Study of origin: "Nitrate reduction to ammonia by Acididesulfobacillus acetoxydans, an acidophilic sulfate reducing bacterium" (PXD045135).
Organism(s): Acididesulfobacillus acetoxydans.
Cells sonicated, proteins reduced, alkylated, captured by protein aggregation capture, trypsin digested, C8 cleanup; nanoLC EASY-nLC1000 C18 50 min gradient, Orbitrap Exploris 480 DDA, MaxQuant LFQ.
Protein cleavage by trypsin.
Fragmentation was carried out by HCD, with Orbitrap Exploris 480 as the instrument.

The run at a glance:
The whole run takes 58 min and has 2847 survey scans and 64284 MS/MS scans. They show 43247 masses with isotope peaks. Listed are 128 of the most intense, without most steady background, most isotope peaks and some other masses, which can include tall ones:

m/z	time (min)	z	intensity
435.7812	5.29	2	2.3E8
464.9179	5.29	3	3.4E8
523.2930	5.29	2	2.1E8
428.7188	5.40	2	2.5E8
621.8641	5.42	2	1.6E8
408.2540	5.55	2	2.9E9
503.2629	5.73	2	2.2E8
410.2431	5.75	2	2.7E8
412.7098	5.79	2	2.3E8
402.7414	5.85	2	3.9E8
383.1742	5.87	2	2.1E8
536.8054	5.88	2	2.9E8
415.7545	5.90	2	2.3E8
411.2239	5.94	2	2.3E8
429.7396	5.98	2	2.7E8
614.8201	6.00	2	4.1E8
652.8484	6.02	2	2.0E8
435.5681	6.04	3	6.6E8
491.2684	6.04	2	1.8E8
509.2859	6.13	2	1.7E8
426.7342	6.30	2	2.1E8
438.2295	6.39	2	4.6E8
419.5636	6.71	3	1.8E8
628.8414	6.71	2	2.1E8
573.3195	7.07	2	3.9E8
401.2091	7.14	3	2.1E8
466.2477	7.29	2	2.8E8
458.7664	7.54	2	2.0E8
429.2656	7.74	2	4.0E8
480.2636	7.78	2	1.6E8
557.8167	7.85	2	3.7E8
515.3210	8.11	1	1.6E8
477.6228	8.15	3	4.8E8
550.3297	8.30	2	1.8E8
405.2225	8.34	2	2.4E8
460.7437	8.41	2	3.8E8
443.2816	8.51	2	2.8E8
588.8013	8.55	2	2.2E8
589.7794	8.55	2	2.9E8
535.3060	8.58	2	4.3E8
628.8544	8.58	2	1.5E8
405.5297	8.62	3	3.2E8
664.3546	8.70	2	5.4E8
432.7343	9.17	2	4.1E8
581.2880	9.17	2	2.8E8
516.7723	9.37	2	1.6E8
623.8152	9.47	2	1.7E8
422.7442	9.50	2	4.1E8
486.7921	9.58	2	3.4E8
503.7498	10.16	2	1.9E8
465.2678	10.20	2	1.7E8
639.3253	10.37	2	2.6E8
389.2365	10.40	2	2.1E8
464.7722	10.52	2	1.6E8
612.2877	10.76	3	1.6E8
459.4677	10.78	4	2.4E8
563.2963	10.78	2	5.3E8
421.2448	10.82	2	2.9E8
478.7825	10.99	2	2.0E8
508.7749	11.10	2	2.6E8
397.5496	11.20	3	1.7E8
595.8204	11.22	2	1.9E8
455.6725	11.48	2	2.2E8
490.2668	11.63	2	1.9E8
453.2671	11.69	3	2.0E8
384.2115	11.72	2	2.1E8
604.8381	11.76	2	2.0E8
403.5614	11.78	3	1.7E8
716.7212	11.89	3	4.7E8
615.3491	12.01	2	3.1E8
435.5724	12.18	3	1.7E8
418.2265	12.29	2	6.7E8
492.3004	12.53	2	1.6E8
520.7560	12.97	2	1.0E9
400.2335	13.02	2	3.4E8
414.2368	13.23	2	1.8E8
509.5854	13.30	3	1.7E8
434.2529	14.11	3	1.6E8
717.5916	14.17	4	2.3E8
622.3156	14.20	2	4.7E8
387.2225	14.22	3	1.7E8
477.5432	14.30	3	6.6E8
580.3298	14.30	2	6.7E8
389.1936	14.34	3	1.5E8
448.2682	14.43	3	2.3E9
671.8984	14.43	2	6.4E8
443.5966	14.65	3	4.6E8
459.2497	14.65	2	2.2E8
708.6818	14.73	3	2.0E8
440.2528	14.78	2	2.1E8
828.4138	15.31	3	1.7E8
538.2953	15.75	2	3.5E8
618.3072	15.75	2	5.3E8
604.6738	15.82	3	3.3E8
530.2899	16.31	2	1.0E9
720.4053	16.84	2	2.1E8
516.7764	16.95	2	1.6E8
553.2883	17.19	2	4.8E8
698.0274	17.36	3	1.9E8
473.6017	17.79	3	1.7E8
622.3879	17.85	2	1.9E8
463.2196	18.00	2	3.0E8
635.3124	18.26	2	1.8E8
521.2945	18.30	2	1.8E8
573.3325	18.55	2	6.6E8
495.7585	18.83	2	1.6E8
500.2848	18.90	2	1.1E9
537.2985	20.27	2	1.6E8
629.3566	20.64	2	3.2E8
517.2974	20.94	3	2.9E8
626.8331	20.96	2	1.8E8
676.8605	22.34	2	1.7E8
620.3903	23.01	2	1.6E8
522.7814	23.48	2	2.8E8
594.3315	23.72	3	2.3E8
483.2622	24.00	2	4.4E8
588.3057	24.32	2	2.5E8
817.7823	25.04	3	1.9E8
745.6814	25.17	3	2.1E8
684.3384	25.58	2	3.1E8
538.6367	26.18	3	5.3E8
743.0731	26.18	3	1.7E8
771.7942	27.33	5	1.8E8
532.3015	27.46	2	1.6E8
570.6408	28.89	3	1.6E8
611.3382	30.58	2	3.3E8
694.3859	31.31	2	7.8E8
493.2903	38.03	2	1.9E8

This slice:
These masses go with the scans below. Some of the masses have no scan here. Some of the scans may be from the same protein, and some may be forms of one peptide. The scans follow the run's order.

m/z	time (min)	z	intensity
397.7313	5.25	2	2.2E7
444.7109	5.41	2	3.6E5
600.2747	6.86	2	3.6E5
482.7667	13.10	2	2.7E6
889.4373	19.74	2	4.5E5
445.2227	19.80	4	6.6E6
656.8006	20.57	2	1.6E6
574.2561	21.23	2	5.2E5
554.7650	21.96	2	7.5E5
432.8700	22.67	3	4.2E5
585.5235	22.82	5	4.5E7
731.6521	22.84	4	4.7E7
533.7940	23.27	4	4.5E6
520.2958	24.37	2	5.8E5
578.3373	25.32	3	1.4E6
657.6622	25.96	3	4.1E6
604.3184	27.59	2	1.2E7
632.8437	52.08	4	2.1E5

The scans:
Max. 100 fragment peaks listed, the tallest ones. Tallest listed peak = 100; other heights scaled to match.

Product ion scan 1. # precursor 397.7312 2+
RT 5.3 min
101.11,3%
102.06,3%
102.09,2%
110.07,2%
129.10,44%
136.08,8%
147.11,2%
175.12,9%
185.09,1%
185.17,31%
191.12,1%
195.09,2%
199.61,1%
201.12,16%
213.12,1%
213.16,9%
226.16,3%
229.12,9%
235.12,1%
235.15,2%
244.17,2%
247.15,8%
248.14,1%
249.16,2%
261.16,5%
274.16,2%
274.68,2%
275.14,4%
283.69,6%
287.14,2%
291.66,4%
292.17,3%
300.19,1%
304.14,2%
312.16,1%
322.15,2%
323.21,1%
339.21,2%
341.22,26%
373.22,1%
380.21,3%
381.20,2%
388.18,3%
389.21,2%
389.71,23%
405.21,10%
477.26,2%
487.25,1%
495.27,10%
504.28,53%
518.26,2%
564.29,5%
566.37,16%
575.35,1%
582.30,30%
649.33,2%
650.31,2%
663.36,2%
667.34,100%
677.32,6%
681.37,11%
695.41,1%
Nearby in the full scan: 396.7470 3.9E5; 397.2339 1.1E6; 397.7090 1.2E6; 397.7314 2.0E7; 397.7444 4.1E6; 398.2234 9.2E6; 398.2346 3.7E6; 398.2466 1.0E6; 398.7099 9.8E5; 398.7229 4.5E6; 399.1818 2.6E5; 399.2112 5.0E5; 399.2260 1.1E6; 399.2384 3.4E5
Putative peptide: LVSPHGGK
Assignment confidence: 0.99
From: Sulfate adenylyltransferase (sat, A0A8S0WL52)
Ion assignments: y1-H2O at 129.10; a2 at 185.17; y6 at 582.30; y7 at 681.37; y5 at 495.27; b2 at 213.16; y6-H2O at 564.29; y3 at 261.16; y6 2+ at 291.66; Imm-K at 101.11; y4-H2O at 380.21; Imm-H at 110.07; internal SPH at 322.15; y1 at 147.11; y7-H2O at 663.36; internal SPH-H2O at 304.14; y4 2+ at 199.61; y5 2+ at 248.14; b3 at 300.19

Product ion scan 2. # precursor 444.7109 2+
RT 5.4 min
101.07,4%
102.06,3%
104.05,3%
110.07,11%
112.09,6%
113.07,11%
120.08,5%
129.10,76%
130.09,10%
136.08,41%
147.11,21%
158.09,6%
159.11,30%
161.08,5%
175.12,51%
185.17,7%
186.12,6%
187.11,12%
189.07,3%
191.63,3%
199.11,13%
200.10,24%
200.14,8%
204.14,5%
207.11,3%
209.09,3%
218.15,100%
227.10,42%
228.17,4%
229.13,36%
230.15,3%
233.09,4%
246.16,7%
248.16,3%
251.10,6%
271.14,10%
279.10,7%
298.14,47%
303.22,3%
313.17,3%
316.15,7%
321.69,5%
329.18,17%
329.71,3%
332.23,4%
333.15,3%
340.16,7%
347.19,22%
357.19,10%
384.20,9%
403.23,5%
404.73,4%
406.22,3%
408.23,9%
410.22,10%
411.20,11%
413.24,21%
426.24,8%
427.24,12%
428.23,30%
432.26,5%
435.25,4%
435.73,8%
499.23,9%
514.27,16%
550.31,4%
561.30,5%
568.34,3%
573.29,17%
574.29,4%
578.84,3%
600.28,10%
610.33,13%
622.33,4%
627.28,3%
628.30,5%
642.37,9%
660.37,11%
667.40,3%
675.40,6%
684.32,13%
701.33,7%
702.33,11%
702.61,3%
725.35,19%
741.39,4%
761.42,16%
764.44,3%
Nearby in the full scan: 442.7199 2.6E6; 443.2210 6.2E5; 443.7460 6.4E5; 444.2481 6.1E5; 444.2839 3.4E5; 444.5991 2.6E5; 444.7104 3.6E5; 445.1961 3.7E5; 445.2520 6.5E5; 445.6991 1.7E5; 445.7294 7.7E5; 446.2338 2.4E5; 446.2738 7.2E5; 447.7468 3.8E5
Putative peptide: YDYDKGK
Assignment confidence: 0.90
From: Sulfate adenylyltransferase (sat, A0A8S0WL52)
Ion assignments: y1-H2O at 129.10; Imm-Y at 136.08; y1 at 147.11; y6 at 725.35; y5 at 610.33; y2-NH3 at 187.11; y1-NH3 at 130.09; b2 at 279.10; a2 at 251.10; y2-H2O at 186.12; y2 at 204.14; y3 at 332.23

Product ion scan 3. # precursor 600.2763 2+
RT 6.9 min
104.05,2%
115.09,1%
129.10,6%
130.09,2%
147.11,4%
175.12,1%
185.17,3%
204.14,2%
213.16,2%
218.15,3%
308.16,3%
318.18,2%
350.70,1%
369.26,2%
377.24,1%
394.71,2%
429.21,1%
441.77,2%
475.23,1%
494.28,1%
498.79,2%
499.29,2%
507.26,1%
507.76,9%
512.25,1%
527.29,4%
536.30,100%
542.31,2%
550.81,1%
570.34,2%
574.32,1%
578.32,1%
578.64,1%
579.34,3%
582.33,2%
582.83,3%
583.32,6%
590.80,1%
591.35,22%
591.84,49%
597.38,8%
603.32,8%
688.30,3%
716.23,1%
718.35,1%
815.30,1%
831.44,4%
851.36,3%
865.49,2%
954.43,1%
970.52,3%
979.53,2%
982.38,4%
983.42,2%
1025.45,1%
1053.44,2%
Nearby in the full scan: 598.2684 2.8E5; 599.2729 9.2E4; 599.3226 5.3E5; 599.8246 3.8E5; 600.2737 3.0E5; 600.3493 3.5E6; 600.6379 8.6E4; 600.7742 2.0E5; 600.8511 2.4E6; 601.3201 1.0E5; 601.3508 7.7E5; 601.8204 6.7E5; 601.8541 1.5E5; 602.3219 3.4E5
Putative peptide: ESERADYMAK
Assignment confidence: 0.55
From: Sulfate adenylyltransferase (sat, A0A8S0WL52), if the peptide is right
Ion assignments: y1-H2O at 129.10; y1 at 147.11; b8 at 982.38; b7 at 851.36; b6 at 688.30; y2 at 218.15; b9 at 1053.44; y1-NH3 at 130.09; Imm-M at 104.05; y4 at 512.25; a9 at 1025.45

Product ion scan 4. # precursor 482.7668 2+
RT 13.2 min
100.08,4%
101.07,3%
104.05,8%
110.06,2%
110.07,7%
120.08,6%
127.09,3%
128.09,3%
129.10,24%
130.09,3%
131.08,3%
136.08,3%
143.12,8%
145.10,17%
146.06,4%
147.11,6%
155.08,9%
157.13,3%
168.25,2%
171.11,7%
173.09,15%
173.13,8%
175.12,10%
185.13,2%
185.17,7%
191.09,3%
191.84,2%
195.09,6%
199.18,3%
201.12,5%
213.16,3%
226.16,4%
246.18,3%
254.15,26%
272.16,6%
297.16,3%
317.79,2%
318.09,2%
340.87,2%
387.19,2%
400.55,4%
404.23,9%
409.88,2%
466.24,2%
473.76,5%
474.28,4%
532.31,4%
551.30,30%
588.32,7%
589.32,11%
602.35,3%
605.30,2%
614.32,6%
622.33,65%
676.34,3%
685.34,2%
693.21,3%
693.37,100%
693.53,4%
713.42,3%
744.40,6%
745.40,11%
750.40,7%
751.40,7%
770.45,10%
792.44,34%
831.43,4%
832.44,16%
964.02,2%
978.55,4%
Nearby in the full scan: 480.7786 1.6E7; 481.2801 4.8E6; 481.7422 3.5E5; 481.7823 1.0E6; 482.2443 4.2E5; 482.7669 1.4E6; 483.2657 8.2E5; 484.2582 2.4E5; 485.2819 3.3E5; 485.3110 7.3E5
Putative peptide: ATVAAFQTR
Assignment confidence: 0.99
From: Sulfate adenylyltransferase (sat, A0A8S0WL52)
Ion assignments: y6 at 693.37; y5 at 622.33; y7 at 792.44; y4 at 551.30; b3-H2O at 254.15; a2 at 145.10; b2 at 173.09; y1 at 175.12; b2-H2O at 155.08; y3 at 404.23; internal VA-CO at 143.12; internal TV-CO at 173.13; internal VA at 171.11; Imm-F at 120.08; b3 at 272.16; p-H2O 2+ at 473.76; internal TV at 201.12; Imm-Q at 101.07; y6-NH3 at 676.34

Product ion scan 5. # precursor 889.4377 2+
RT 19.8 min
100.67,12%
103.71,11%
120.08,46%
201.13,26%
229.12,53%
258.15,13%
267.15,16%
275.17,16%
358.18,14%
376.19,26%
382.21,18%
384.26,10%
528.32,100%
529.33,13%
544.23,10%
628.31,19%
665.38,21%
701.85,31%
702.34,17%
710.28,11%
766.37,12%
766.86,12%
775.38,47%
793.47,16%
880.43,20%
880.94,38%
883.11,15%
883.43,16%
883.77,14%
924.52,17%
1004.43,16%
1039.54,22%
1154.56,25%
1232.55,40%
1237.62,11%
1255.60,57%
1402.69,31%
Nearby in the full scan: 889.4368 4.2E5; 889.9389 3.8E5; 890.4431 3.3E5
Putative peptide: EVFFTDDMKHPGVQK
Assignment confidence: 0.99
From: Sulfate adenylyltransferase (sat, A0A8S0WL52)
Ion assignments: y5 at 528.32; y11 at 1255.60; b2 at 229.12; y13 2+ at 775.38; Imm-F at 120.08; b10-H2O at 1232.55; p-NH3 2+ at 880.94; y12 at 1402.69; y12 2+ at 701.85; a2 at 201.13; b3 at 376.19; y10 at 1154.56; y9 at 1039.54; y6 at 665.38; p-H2O 2+ at 880.43; y11 2+ at 628.31; internal PGVQ at 382.21; y8 at 924.52; y2 at 275.17; y7 at 793.47; b3-H2O at 358.18; y2-NH3 at 258.15; y13-NH3 2+ at 766.86; y13-H2O 2+ at 766.37; y11-H2O at 1237.62

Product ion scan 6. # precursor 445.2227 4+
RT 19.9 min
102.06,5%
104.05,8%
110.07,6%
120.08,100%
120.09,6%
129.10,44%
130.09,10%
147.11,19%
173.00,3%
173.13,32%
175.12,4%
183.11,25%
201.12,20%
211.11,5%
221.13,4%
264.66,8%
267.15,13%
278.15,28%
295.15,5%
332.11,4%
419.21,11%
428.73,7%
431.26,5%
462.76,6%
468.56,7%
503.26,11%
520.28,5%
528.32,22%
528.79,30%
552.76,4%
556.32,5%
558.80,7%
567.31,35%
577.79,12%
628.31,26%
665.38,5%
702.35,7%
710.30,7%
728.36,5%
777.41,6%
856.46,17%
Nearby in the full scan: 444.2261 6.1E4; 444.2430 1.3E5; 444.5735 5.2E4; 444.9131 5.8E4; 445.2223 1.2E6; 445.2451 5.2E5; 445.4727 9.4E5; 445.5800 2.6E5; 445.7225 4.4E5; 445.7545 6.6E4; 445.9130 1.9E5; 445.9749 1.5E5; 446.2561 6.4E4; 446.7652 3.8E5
The same neutral mass as scan 5, at another charge and at about the same time. Recurring here: scan 5's y5, y6 and y11 2+.
Putative peptide: EVFFTDDMKHPGVQK
Assignment confidence: 0.99
From: Sulfate adenylyltransferase (sat, A0A8S0WL52)
Ion assignments: Imm-F at 120.08; y1-H2O at 129.10; y11 2+ at 628.31; y5 at 528.32; a2 at 201.12; y1 at 147.11; internal FF-CO at 267.15; y10 2+ at 577.79; y11 3+ at 419.21; y1-NH3 at 130.09; Imm-M at 104.05; y5 2+ at 264.66; y8 2+ at 462.76; Imm-H at 110.07; internal FF at 295.15; y4 at 431.26; a1 at 102.06; y9 2+ at 520.28; b2-H2O at 211.11; y6 at 665.38; internal TDD at 332.11

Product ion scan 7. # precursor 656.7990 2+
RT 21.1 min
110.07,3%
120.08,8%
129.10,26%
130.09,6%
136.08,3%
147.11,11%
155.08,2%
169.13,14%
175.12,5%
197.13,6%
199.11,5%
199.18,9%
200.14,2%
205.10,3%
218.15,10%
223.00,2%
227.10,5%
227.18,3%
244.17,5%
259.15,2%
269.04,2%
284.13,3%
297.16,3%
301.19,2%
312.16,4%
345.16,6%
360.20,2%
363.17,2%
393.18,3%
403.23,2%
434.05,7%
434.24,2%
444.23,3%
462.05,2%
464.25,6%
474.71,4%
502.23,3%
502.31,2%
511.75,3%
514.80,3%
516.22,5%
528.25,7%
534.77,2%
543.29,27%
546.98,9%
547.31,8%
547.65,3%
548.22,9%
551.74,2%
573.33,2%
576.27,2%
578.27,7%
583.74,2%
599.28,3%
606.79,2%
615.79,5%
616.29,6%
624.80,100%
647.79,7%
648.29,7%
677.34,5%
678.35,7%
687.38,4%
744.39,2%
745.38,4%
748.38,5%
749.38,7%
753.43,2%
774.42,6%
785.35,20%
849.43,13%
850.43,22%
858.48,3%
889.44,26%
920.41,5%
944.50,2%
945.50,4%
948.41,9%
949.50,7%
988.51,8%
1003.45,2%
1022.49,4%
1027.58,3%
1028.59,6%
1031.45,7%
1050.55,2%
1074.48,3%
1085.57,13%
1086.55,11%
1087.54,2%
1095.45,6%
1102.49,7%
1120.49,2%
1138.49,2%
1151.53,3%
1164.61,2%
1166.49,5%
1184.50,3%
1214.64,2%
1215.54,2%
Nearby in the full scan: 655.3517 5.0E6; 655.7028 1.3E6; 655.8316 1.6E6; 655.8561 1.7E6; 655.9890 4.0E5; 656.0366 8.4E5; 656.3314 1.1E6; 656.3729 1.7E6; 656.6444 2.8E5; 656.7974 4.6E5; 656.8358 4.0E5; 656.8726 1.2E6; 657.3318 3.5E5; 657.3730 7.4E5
Putative peptide: PESERADYM(ox)AK
Assignment confidence: 0.99
From: Sulfate adenylyltransferase (sat, A0A8S0WL52)
Ion assignments: p-CH4SO 2+ at 624.80; y1-H2O at 129.10; b7 at 785.35; y1 at 147.11; y2 at 218.15; b9 2+ at 548.22; b8 at 948.41; b9-CH4SO at 1031.45; b10-CH4SO at 1102.49; y4 at 528.25; p-NH3 2+ at 648.29; p-H2O 2+ at 647.79; b9 at 1095.45; y4-CH4SO at 464.25; y1-NH3 at 130.09; a2 at 199.11; a8 at 920.41; b2 at 227.10; b10 at 1166.49; b8 2+ at 474.71; y9-CH4SO at 1022.49; b5 at 599.28; Imm-Y at 136.08; b7 2+ at 393.18; a10 at 1138.49; y10 at 1215.54; y2-H2O at 200.14; b10 2+ at 583.74; y3-CH4SO at 301.19

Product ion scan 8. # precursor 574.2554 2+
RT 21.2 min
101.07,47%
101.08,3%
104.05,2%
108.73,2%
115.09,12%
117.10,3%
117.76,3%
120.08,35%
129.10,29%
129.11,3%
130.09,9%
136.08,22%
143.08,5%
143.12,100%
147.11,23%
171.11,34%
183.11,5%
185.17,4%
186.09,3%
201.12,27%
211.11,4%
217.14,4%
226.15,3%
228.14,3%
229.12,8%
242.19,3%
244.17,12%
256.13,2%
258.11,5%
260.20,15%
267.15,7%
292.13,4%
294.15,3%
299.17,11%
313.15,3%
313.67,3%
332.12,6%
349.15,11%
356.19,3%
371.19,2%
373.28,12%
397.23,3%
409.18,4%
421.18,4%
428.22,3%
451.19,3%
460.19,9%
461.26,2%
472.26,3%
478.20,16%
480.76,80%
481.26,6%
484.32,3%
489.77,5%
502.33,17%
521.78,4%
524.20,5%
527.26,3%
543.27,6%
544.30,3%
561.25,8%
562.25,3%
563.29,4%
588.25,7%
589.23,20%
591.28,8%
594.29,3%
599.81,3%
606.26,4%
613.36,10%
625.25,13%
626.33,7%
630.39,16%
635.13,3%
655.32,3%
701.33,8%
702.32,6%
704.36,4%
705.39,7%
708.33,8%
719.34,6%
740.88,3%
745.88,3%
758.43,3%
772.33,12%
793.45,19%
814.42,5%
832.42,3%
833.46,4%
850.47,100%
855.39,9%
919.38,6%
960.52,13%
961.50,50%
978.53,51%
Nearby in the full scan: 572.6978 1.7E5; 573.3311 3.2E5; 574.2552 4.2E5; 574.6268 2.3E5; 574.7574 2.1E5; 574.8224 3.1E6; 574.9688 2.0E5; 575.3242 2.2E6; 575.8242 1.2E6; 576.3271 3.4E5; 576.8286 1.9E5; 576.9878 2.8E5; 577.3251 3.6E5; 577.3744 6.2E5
Relative to scan 5, this peptide measures about 630.36 Da lighter. Shared peaks include that scan's b2. Shifted by that mass, divided by the ion's charge: that scan's y8 to 294.15 (y2 here), y9 to 409.18 (y3 here), y10 to 524.20 (y4 here), y12 to 772.33 (y6 here), y13 2+ to 460.19 (y7 2+ here).
Putative peptide: EVFFTDDM(ox)K
Assignment confidence: 0.90
From: Sulfate adenylyltransferase (sat, A0A8S0WL52)
Ion assignments: Imm-F at 120.08; y1-H2O at 129.10; a2 at 201.12; y1 at 147.11; y5 at 625.25; y6 at 772.33; y1-NH3 at 130.09; y7-CH4SO at 855.39; y7 2+ at 460.19; b2 at 229.12; y5-CH4SO at 561.25; y6-CH4SO at 708.33; y7 at 919.38; y4 at 524.20; b2-H2O at 211.11; y3 at 409.18; y2 at 294.15; y7-H2O 2+ at 451.19; Imm-M at 104.05
Likely co-fragmented peptide: AVQGYQEILK (2+), giving b2 at 171.11; y2 at 260.20; b3 at 299.17; b4 at 356.19; y3 at 373.28; y4 at 502.33; y5 at 630.39; y6 at 793.45; y7 at 850.47; y8 at 978.53

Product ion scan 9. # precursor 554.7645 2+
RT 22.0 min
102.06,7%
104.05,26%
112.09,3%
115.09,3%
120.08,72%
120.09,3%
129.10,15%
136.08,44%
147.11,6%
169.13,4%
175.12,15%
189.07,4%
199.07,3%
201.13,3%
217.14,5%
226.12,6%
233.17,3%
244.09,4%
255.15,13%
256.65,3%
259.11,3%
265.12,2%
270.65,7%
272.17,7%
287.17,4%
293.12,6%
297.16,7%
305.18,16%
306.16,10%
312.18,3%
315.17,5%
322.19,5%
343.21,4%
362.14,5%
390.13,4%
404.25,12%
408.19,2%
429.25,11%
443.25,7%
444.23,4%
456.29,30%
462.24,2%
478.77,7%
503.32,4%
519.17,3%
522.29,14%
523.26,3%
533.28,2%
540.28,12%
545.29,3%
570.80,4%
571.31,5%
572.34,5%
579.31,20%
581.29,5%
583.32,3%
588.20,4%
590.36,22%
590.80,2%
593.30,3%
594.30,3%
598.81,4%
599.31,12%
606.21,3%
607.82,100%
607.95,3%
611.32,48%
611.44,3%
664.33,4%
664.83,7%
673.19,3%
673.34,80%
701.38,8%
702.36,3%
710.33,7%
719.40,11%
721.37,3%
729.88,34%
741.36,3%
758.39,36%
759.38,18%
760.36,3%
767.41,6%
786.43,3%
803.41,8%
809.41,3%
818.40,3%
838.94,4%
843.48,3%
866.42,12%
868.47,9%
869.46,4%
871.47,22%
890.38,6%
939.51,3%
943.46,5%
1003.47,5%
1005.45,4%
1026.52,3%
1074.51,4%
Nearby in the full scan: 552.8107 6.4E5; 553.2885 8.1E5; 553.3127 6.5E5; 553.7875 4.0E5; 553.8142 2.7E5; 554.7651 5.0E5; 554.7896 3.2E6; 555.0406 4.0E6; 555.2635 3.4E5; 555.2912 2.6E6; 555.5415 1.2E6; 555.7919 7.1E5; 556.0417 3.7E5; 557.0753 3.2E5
Putative peptide: (pyro)-QDYESVVGTK
Assignment confidence: 0.99
From: Sulfate adenylyltransferase (sat, A0A8S0WL52)
Ion assignments: Imm-Y at 136.08; y6 at 590.36; y3 at 305.18; y1-H2O at 129.10; y4 at 404.25; y7 at 719.40; y7-H2O at 701.38; Imm-E at 102.06; y1 at 147.11; a3 at 362.14; y6-H2O at 572.34; b3 at 390.13; y5 at 503.32; b5-H2O at 588.20; y3-H2O at 287.17; a2 at 199.07; b4 at 519.17; b5 at 606.21
Likely co-fragmented peptide: KGEPQAFLMGNSATGRDLAPR (4+), giving y1 at 175.12; y2 at 272.17; b3 at 315.17; y3 at 343.21; y4 at 456.29; b5 at 540.28; b6 at 611.32; b7 at 758.39; b8 at 871.47

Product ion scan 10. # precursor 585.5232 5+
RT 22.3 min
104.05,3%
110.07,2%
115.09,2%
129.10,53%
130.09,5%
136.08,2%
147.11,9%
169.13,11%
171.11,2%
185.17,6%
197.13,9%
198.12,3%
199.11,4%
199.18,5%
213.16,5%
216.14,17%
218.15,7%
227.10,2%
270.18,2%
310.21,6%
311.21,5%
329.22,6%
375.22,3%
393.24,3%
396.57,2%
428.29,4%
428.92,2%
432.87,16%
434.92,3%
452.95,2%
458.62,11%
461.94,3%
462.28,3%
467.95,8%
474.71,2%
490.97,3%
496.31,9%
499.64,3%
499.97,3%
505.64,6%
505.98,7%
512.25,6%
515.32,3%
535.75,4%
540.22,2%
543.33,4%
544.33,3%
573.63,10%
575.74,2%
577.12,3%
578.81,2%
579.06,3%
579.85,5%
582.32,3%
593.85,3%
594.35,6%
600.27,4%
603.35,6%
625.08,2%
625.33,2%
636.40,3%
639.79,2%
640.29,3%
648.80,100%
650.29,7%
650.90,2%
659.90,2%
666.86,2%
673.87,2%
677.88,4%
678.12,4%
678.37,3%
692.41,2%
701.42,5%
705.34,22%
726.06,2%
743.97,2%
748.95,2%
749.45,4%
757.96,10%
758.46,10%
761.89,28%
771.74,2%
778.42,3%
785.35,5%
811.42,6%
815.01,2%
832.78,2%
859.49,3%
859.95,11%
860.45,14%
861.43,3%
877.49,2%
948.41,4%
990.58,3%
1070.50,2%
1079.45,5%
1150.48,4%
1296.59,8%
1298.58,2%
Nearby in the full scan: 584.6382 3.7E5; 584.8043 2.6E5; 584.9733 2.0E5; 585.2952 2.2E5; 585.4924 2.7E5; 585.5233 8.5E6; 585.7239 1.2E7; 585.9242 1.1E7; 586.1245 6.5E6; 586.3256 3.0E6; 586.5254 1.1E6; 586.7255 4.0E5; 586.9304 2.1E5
Putative peptide: LVSPHGGKLTPVLLPESERADYM(ox)AKAK
Assignment confidence: 0.90
From: Sulfate adenylyltransferase (sat, A0A8S0WL52)
Ion assignments: y1-H2O at 129.10; y15-H2O 2+ at 860.45; y1 at 147.11; y2 at 218.15; a2 at 185.17; y3-NH3 at 329.22; b2 at 213.16; y1-NH3 at 130.09; b12 2+ at 593.85; y21 3+ at 778.42; Imm-M at 104.05; b10 at 990.58; b11 2+ at 544.33; Imm-H at 110.07; Imm-Y at 136.08

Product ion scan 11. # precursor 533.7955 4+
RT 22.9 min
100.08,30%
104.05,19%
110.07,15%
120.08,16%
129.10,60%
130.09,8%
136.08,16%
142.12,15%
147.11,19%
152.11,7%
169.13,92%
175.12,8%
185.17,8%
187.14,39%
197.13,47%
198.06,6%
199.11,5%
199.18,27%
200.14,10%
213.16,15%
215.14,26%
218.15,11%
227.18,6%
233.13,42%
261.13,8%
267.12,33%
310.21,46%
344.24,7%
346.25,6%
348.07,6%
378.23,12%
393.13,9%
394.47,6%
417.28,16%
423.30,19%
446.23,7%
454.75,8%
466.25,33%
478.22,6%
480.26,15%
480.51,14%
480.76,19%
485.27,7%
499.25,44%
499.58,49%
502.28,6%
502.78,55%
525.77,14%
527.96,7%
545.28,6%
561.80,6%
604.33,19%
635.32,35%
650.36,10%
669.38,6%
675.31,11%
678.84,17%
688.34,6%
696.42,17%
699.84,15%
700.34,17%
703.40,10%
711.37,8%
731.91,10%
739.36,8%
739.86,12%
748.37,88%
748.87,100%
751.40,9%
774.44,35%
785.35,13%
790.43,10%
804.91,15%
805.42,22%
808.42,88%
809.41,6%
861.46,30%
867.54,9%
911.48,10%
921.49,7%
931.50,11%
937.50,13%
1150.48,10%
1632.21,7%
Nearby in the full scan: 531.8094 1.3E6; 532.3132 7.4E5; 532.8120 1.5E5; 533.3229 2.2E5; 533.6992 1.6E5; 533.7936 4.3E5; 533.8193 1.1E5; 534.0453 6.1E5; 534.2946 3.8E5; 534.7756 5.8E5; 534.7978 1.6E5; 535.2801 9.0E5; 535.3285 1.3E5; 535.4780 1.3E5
Putative peptide: LTPVLLPESERADYMAKAK
Assignment confidence: 0.99
From: Sulfate adenylyltransferase (sat, A0A8S0WL52)
Ion assignments: y13 2+ 13C at 748.87; y13 2+ at 748.37; y1-H2O at 129.10; y13 3+ 13C at 499.58; b2-H2O at 197.13; internal PVL at 310.21; y13 3+ at 499.25; a2 at 187.14; y11 2+ at 635.32; y15 2+ at 861.46; b2 at 215.14; y14 2+ 13C at 805.42; y1 at 147.11; internal PVLL at 423.30; Imm-M at 104.05; y17 4+ 13C2 at 480.76; y12 2+ 13C at 700.34; Imm-Y at 136.08; y4 at 417.28; y14 2+ at 804.91; y17 4+ at 480.26; y12 2+ at 699.84; y17 4+ 13C at 480.51; y13-NH3 2+ at 739.86; y2 at 218.15; y2-H2O at 200.14; y13-H2O 2+ at 739.36; y1-NH3 at 130.09; y3 at 346.25

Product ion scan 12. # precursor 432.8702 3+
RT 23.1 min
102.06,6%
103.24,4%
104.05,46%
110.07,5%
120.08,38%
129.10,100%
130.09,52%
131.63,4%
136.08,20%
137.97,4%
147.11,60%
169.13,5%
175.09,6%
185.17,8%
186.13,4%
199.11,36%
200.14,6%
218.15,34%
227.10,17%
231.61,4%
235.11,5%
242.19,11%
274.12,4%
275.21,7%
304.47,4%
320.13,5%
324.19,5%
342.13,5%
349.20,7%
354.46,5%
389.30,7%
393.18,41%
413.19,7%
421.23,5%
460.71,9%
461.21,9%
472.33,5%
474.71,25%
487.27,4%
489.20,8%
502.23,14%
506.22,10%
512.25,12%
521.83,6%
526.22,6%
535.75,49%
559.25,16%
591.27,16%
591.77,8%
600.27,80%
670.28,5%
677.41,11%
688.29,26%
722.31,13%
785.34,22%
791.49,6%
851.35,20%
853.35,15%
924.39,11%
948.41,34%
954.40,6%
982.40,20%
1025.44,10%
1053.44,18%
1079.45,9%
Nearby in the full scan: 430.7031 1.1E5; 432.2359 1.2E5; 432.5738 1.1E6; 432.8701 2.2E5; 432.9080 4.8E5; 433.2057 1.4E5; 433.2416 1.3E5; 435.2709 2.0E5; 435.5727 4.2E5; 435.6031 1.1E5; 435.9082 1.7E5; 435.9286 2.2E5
Against scan 7, this peptide measures about 15.99 Da lighter. Recurring here: scan 7's b2, b7, b7 2+, b8, b8 2+, y1 and y2. Moved by the same mass: that scan's b9 to 1079.45, y4 to 512.25.
Putative peptide: PESERADYMAK
Assignment confidence: 0.99
From: Sulfate adenylyltransferase (sat, A0A8S0WL52)
Ion assignments: y1-H2O at 129.10; y10 2+ at 600.27; y1 at 147.11; y1-NH3 at 130.09; y9 2+ at 535.75; Imm-M at 104.05; b7 2+ at 393.18; a2 at 199.11; b8 at 948.41; y2 at 218.15; b8 2+ at 474.71; b7 at 785.34; Imm-Y at 136.08; b2 at 227.10; y10-H2O 2+ at 591.27; y4 at 512.25; b9 at 1079.45; y10-NH3 2+ at 591.77; y3 at 349.20; y2-H2O at 200.14; Imm-E at 102.06

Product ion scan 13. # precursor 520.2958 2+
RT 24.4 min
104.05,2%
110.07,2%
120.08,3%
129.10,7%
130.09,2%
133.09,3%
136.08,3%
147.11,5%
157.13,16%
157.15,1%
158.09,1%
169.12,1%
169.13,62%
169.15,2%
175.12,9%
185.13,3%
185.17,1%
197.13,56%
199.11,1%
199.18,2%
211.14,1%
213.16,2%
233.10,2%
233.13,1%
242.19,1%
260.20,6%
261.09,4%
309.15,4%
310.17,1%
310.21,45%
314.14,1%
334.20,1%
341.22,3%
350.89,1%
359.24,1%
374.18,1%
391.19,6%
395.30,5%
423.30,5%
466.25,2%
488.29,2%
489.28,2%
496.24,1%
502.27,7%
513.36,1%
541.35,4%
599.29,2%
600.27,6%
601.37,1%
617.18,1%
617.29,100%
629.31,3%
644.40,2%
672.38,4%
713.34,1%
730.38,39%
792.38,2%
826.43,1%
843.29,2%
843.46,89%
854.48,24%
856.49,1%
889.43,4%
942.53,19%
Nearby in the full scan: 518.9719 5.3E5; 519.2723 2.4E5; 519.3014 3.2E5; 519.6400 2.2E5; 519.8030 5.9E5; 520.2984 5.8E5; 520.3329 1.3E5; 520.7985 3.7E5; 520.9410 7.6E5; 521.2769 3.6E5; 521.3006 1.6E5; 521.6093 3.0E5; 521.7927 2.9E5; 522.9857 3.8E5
Putative peptide: PVLLPESER
Assignment confidence: 0.99
From: Sulfate adenylyltransferase (sat, A0A8S0WL52)
Ion assignments: y5 at 617.29; y7 at 843.46; a2 at 169.13; b2 at 197.13; b3 at 310.21; y6 at 730.38; y8 at 942.53; y1 at 175.12; y5-NH3 at 600.27; y3 at 391.19; b4 at 423.30; a4 at 395.30; y5 2+ at 309.15; internal VL at 213.16; internal VL-CO at 185.17; internal LP at 211.14; y6-NH3 at 713.34; y1-NH3 at 158.09; internal PES at 314.14

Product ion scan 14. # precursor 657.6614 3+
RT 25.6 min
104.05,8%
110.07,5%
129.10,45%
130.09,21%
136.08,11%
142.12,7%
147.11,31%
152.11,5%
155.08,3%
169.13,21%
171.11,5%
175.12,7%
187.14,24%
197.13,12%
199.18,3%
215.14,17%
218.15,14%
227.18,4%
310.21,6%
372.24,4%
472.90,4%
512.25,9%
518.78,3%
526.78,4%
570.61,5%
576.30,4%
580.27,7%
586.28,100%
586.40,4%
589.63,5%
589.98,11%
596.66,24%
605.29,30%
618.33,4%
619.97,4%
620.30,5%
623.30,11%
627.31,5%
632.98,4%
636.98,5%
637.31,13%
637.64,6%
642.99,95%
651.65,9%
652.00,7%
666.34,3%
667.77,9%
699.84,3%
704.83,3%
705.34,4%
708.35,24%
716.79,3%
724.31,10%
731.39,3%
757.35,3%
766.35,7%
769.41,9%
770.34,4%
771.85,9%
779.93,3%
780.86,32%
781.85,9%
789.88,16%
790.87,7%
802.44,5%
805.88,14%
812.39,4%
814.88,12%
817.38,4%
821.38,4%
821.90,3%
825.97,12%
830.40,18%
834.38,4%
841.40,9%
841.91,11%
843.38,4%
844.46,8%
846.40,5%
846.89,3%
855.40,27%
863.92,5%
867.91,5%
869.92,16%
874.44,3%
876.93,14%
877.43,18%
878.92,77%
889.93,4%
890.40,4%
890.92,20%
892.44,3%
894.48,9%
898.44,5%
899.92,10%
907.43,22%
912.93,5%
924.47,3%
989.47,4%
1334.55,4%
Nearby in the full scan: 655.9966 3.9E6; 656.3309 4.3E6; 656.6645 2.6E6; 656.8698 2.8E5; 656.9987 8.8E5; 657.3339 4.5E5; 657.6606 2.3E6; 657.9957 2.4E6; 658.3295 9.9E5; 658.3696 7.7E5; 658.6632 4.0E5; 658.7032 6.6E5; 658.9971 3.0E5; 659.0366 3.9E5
Compared with scan 11, the neutral mass is about 161.19 Da lighter. Recurring here: scan 11's b2, y1 and y2. Moved by the same mass, divided by the ion's charge: that scan's y13 2+ to 667.77 (y11 2+ here), y14 2+ to 724.31 (y12 2+ here), y15 2+ to 780.86 (y13 2+ here).
Putative peptide: LTPVLLPESERADYMAK plus a calcium ion in place of two protons (+37.947 Da), site not determined
Assignment confidence: 0.90
From: Sulfate adenylyltransferase (sat, A0A8S0WL52)
Ion assignments: y15 3+ at 586.28; y15 2+ at 878.92; y1-H2O at 129.10; y13 2+ at 780.86; y1 at 147.11; a2 at 187.14; y1-NH3 at 130.09; b15 2+ at 877.43; y14 2+ at 830.40; b2 at 215.14; y15-H2O 2+ at 869.92; y2 at 218.15; b11 2+ at 637.31; b2-H2O at 197.13; Imm-Y at 136.08; y12 2+ at 724.31; y4 at 512.25; y11 2+ at 667.77; y13-H2O 2+ at 771.85; p-H2O 3+ at 651.65; Imm-M at 104.05; internal PVL at 310.21; b16 2+ at 912.93; y14-H2O 2+ at 821.38; y11 at 1334.55

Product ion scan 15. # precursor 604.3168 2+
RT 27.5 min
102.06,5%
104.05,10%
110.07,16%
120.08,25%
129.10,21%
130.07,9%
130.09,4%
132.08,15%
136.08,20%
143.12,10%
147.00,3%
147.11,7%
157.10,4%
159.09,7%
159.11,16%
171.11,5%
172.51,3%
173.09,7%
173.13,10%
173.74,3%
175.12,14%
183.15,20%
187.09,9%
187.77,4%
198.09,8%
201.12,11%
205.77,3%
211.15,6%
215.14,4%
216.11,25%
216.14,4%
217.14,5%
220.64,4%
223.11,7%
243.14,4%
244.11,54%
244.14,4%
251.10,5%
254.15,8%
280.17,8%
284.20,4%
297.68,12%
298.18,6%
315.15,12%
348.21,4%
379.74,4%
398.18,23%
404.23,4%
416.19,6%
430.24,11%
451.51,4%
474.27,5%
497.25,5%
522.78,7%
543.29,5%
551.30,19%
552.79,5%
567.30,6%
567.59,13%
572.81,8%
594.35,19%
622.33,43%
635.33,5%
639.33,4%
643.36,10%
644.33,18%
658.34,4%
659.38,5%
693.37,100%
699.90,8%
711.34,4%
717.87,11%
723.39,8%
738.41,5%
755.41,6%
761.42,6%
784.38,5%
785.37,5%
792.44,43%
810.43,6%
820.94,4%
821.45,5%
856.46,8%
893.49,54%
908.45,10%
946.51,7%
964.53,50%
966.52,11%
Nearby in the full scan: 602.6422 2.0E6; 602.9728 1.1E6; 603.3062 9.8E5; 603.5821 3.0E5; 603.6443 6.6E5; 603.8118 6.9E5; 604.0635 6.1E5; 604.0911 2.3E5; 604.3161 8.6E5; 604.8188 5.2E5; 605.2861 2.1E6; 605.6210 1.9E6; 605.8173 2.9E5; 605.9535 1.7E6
Against scan 4, this peptide measures about 243.10 Da heavier. Shared peaks include that scan's y1, y3, y4, y5, y6 and y7. Shifted by that mass: that scan's b2 to 416.19 (b4 here).
Putative peptide: GWATVAAFQTR
Assignment confidence: 0.99
From: Sulfate adenylyltransferase (sat, A0A8S0WL52)
Ion assignments: y6 at 693.37; y8 at 893.49; b2 at 244.11; y9 at 964.53; y5 at 622.33; y7 at 792.44; a2 at 216.11; Imm-F at 120.08; b4-H2O at 398.18; y4 at 551.30; y1 at 175.12; b3 at 315.15; internal VA-CO at 143.12; y9-H2O at 946.51; Imm-W at 159.09; internal AT at 173.09; b4 at 416.19; y10-NH3 2+ at 567.30; b5-H2O at 497.25; internal VA at 171.11; y3 at 404.23; b7-H2O at 639.33
Likely co-fragmented peptide: LSPLSVSYMFPSHGSVEPGHRK (4+), giving y1 at 147.11; b2 at 201.12; b3 at 298.18; y5 at 594.35; y6 at 723.39; y9 at 966.52

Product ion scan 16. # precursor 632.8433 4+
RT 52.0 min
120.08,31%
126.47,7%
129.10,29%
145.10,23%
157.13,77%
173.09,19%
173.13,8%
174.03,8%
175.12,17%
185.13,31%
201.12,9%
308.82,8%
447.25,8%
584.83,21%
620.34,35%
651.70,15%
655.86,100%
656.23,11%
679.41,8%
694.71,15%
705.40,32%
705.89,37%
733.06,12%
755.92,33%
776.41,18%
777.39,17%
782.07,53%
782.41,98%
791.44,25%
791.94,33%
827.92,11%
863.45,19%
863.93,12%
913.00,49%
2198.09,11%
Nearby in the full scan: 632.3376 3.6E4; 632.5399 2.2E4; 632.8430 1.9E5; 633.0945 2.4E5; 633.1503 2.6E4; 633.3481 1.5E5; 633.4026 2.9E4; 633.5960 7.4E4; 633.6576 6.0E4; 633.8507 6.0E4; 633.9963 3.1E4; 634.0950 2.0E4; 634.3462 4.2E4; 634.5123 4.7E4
Putative peptide: ALFDEKGWATVAAFQTRNPLHR
Assignment confidence: 0.90
From: Sulfate adenylyltransferase (sat, A0A8S0WL52)
Ion assignments: y11 2+ at 655.86; y20 3+ 13C at 782.41; a2 at 157.13; y20 3+ at 782.07; y16 2+ at 913.00; y12 2+ 13C at 705.89; y10 2+ at 620.34; y13 2+ at 755.92; y14 2+ 13C at 791.94; y12 2+ at 705.40; Imm-F at 120.08; b2 at 185.13; y14 2+ at 791.44; internal AT-CO at 145.10; y9 2+ at 584.83; internal AT at 173.09; y1 at 175.12; y18 3+ at 694.71; y17 3+ at 651.70; y19 3+ at 733.06; internal TV at 201.12; y7 2+ at 447.25; internal TV-CO at 173.13

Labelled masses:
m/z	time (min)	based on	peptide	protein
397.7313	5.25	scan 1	LVSPHGGK	sat
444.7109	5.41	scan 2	YDYDKGK	sat
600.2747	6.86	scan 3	ESERADYMAK (uncertain)	sat, if the peptide is right
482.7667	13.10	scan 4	ATVAAFQTR	sat
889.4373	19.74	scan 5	EVFFTDDMKHPGVQK	sat
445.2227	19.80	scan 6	EVFFTDDMKHPGVQK	sat
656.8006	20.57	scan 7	PESERADYM(ox)AK	sat
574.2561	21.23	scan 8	EVFFTDDM(ox)K	sat
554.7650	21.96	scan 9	(pyro)-QDYESVVGTK	sat
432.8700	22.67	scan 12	PESERADYMAK	sat
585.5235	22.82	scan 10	LVSPHGGKLTPVLLPESERADYM(ox)AKAK	sat
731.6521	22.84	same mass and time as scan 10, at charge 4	LVSPHGGKLTPVLLPESERADYM(ox)AKAK	sat
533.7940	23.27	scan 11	LTPVLLPESERADYMAKAK	sat
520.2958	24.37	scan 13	PVLLPESER	sat
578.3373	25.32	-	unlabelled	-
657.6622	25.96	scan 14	LTPVLLPESERADYMAK plus a calcium ion in place of two protons (+37.947 Da), site not determined	sat
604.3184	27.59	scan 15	GWATVAAFQTR	sat
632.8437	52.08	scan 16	ALFDEKGWATVAAFQTRNPLHR	sat

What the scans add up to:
- Scans 1, 2, 4, 5, 6, 7, 8, 9, 10, 11, 12, 13, 14, 15 and 16: 13 peptides of Sulfate adenylyltransferase (sat, A0A8S0WL52). These scans cover residues 5-31, 64-73, 123-129, 133-147 and 184-205 of its 390 residues. Scan 3 may belong here too.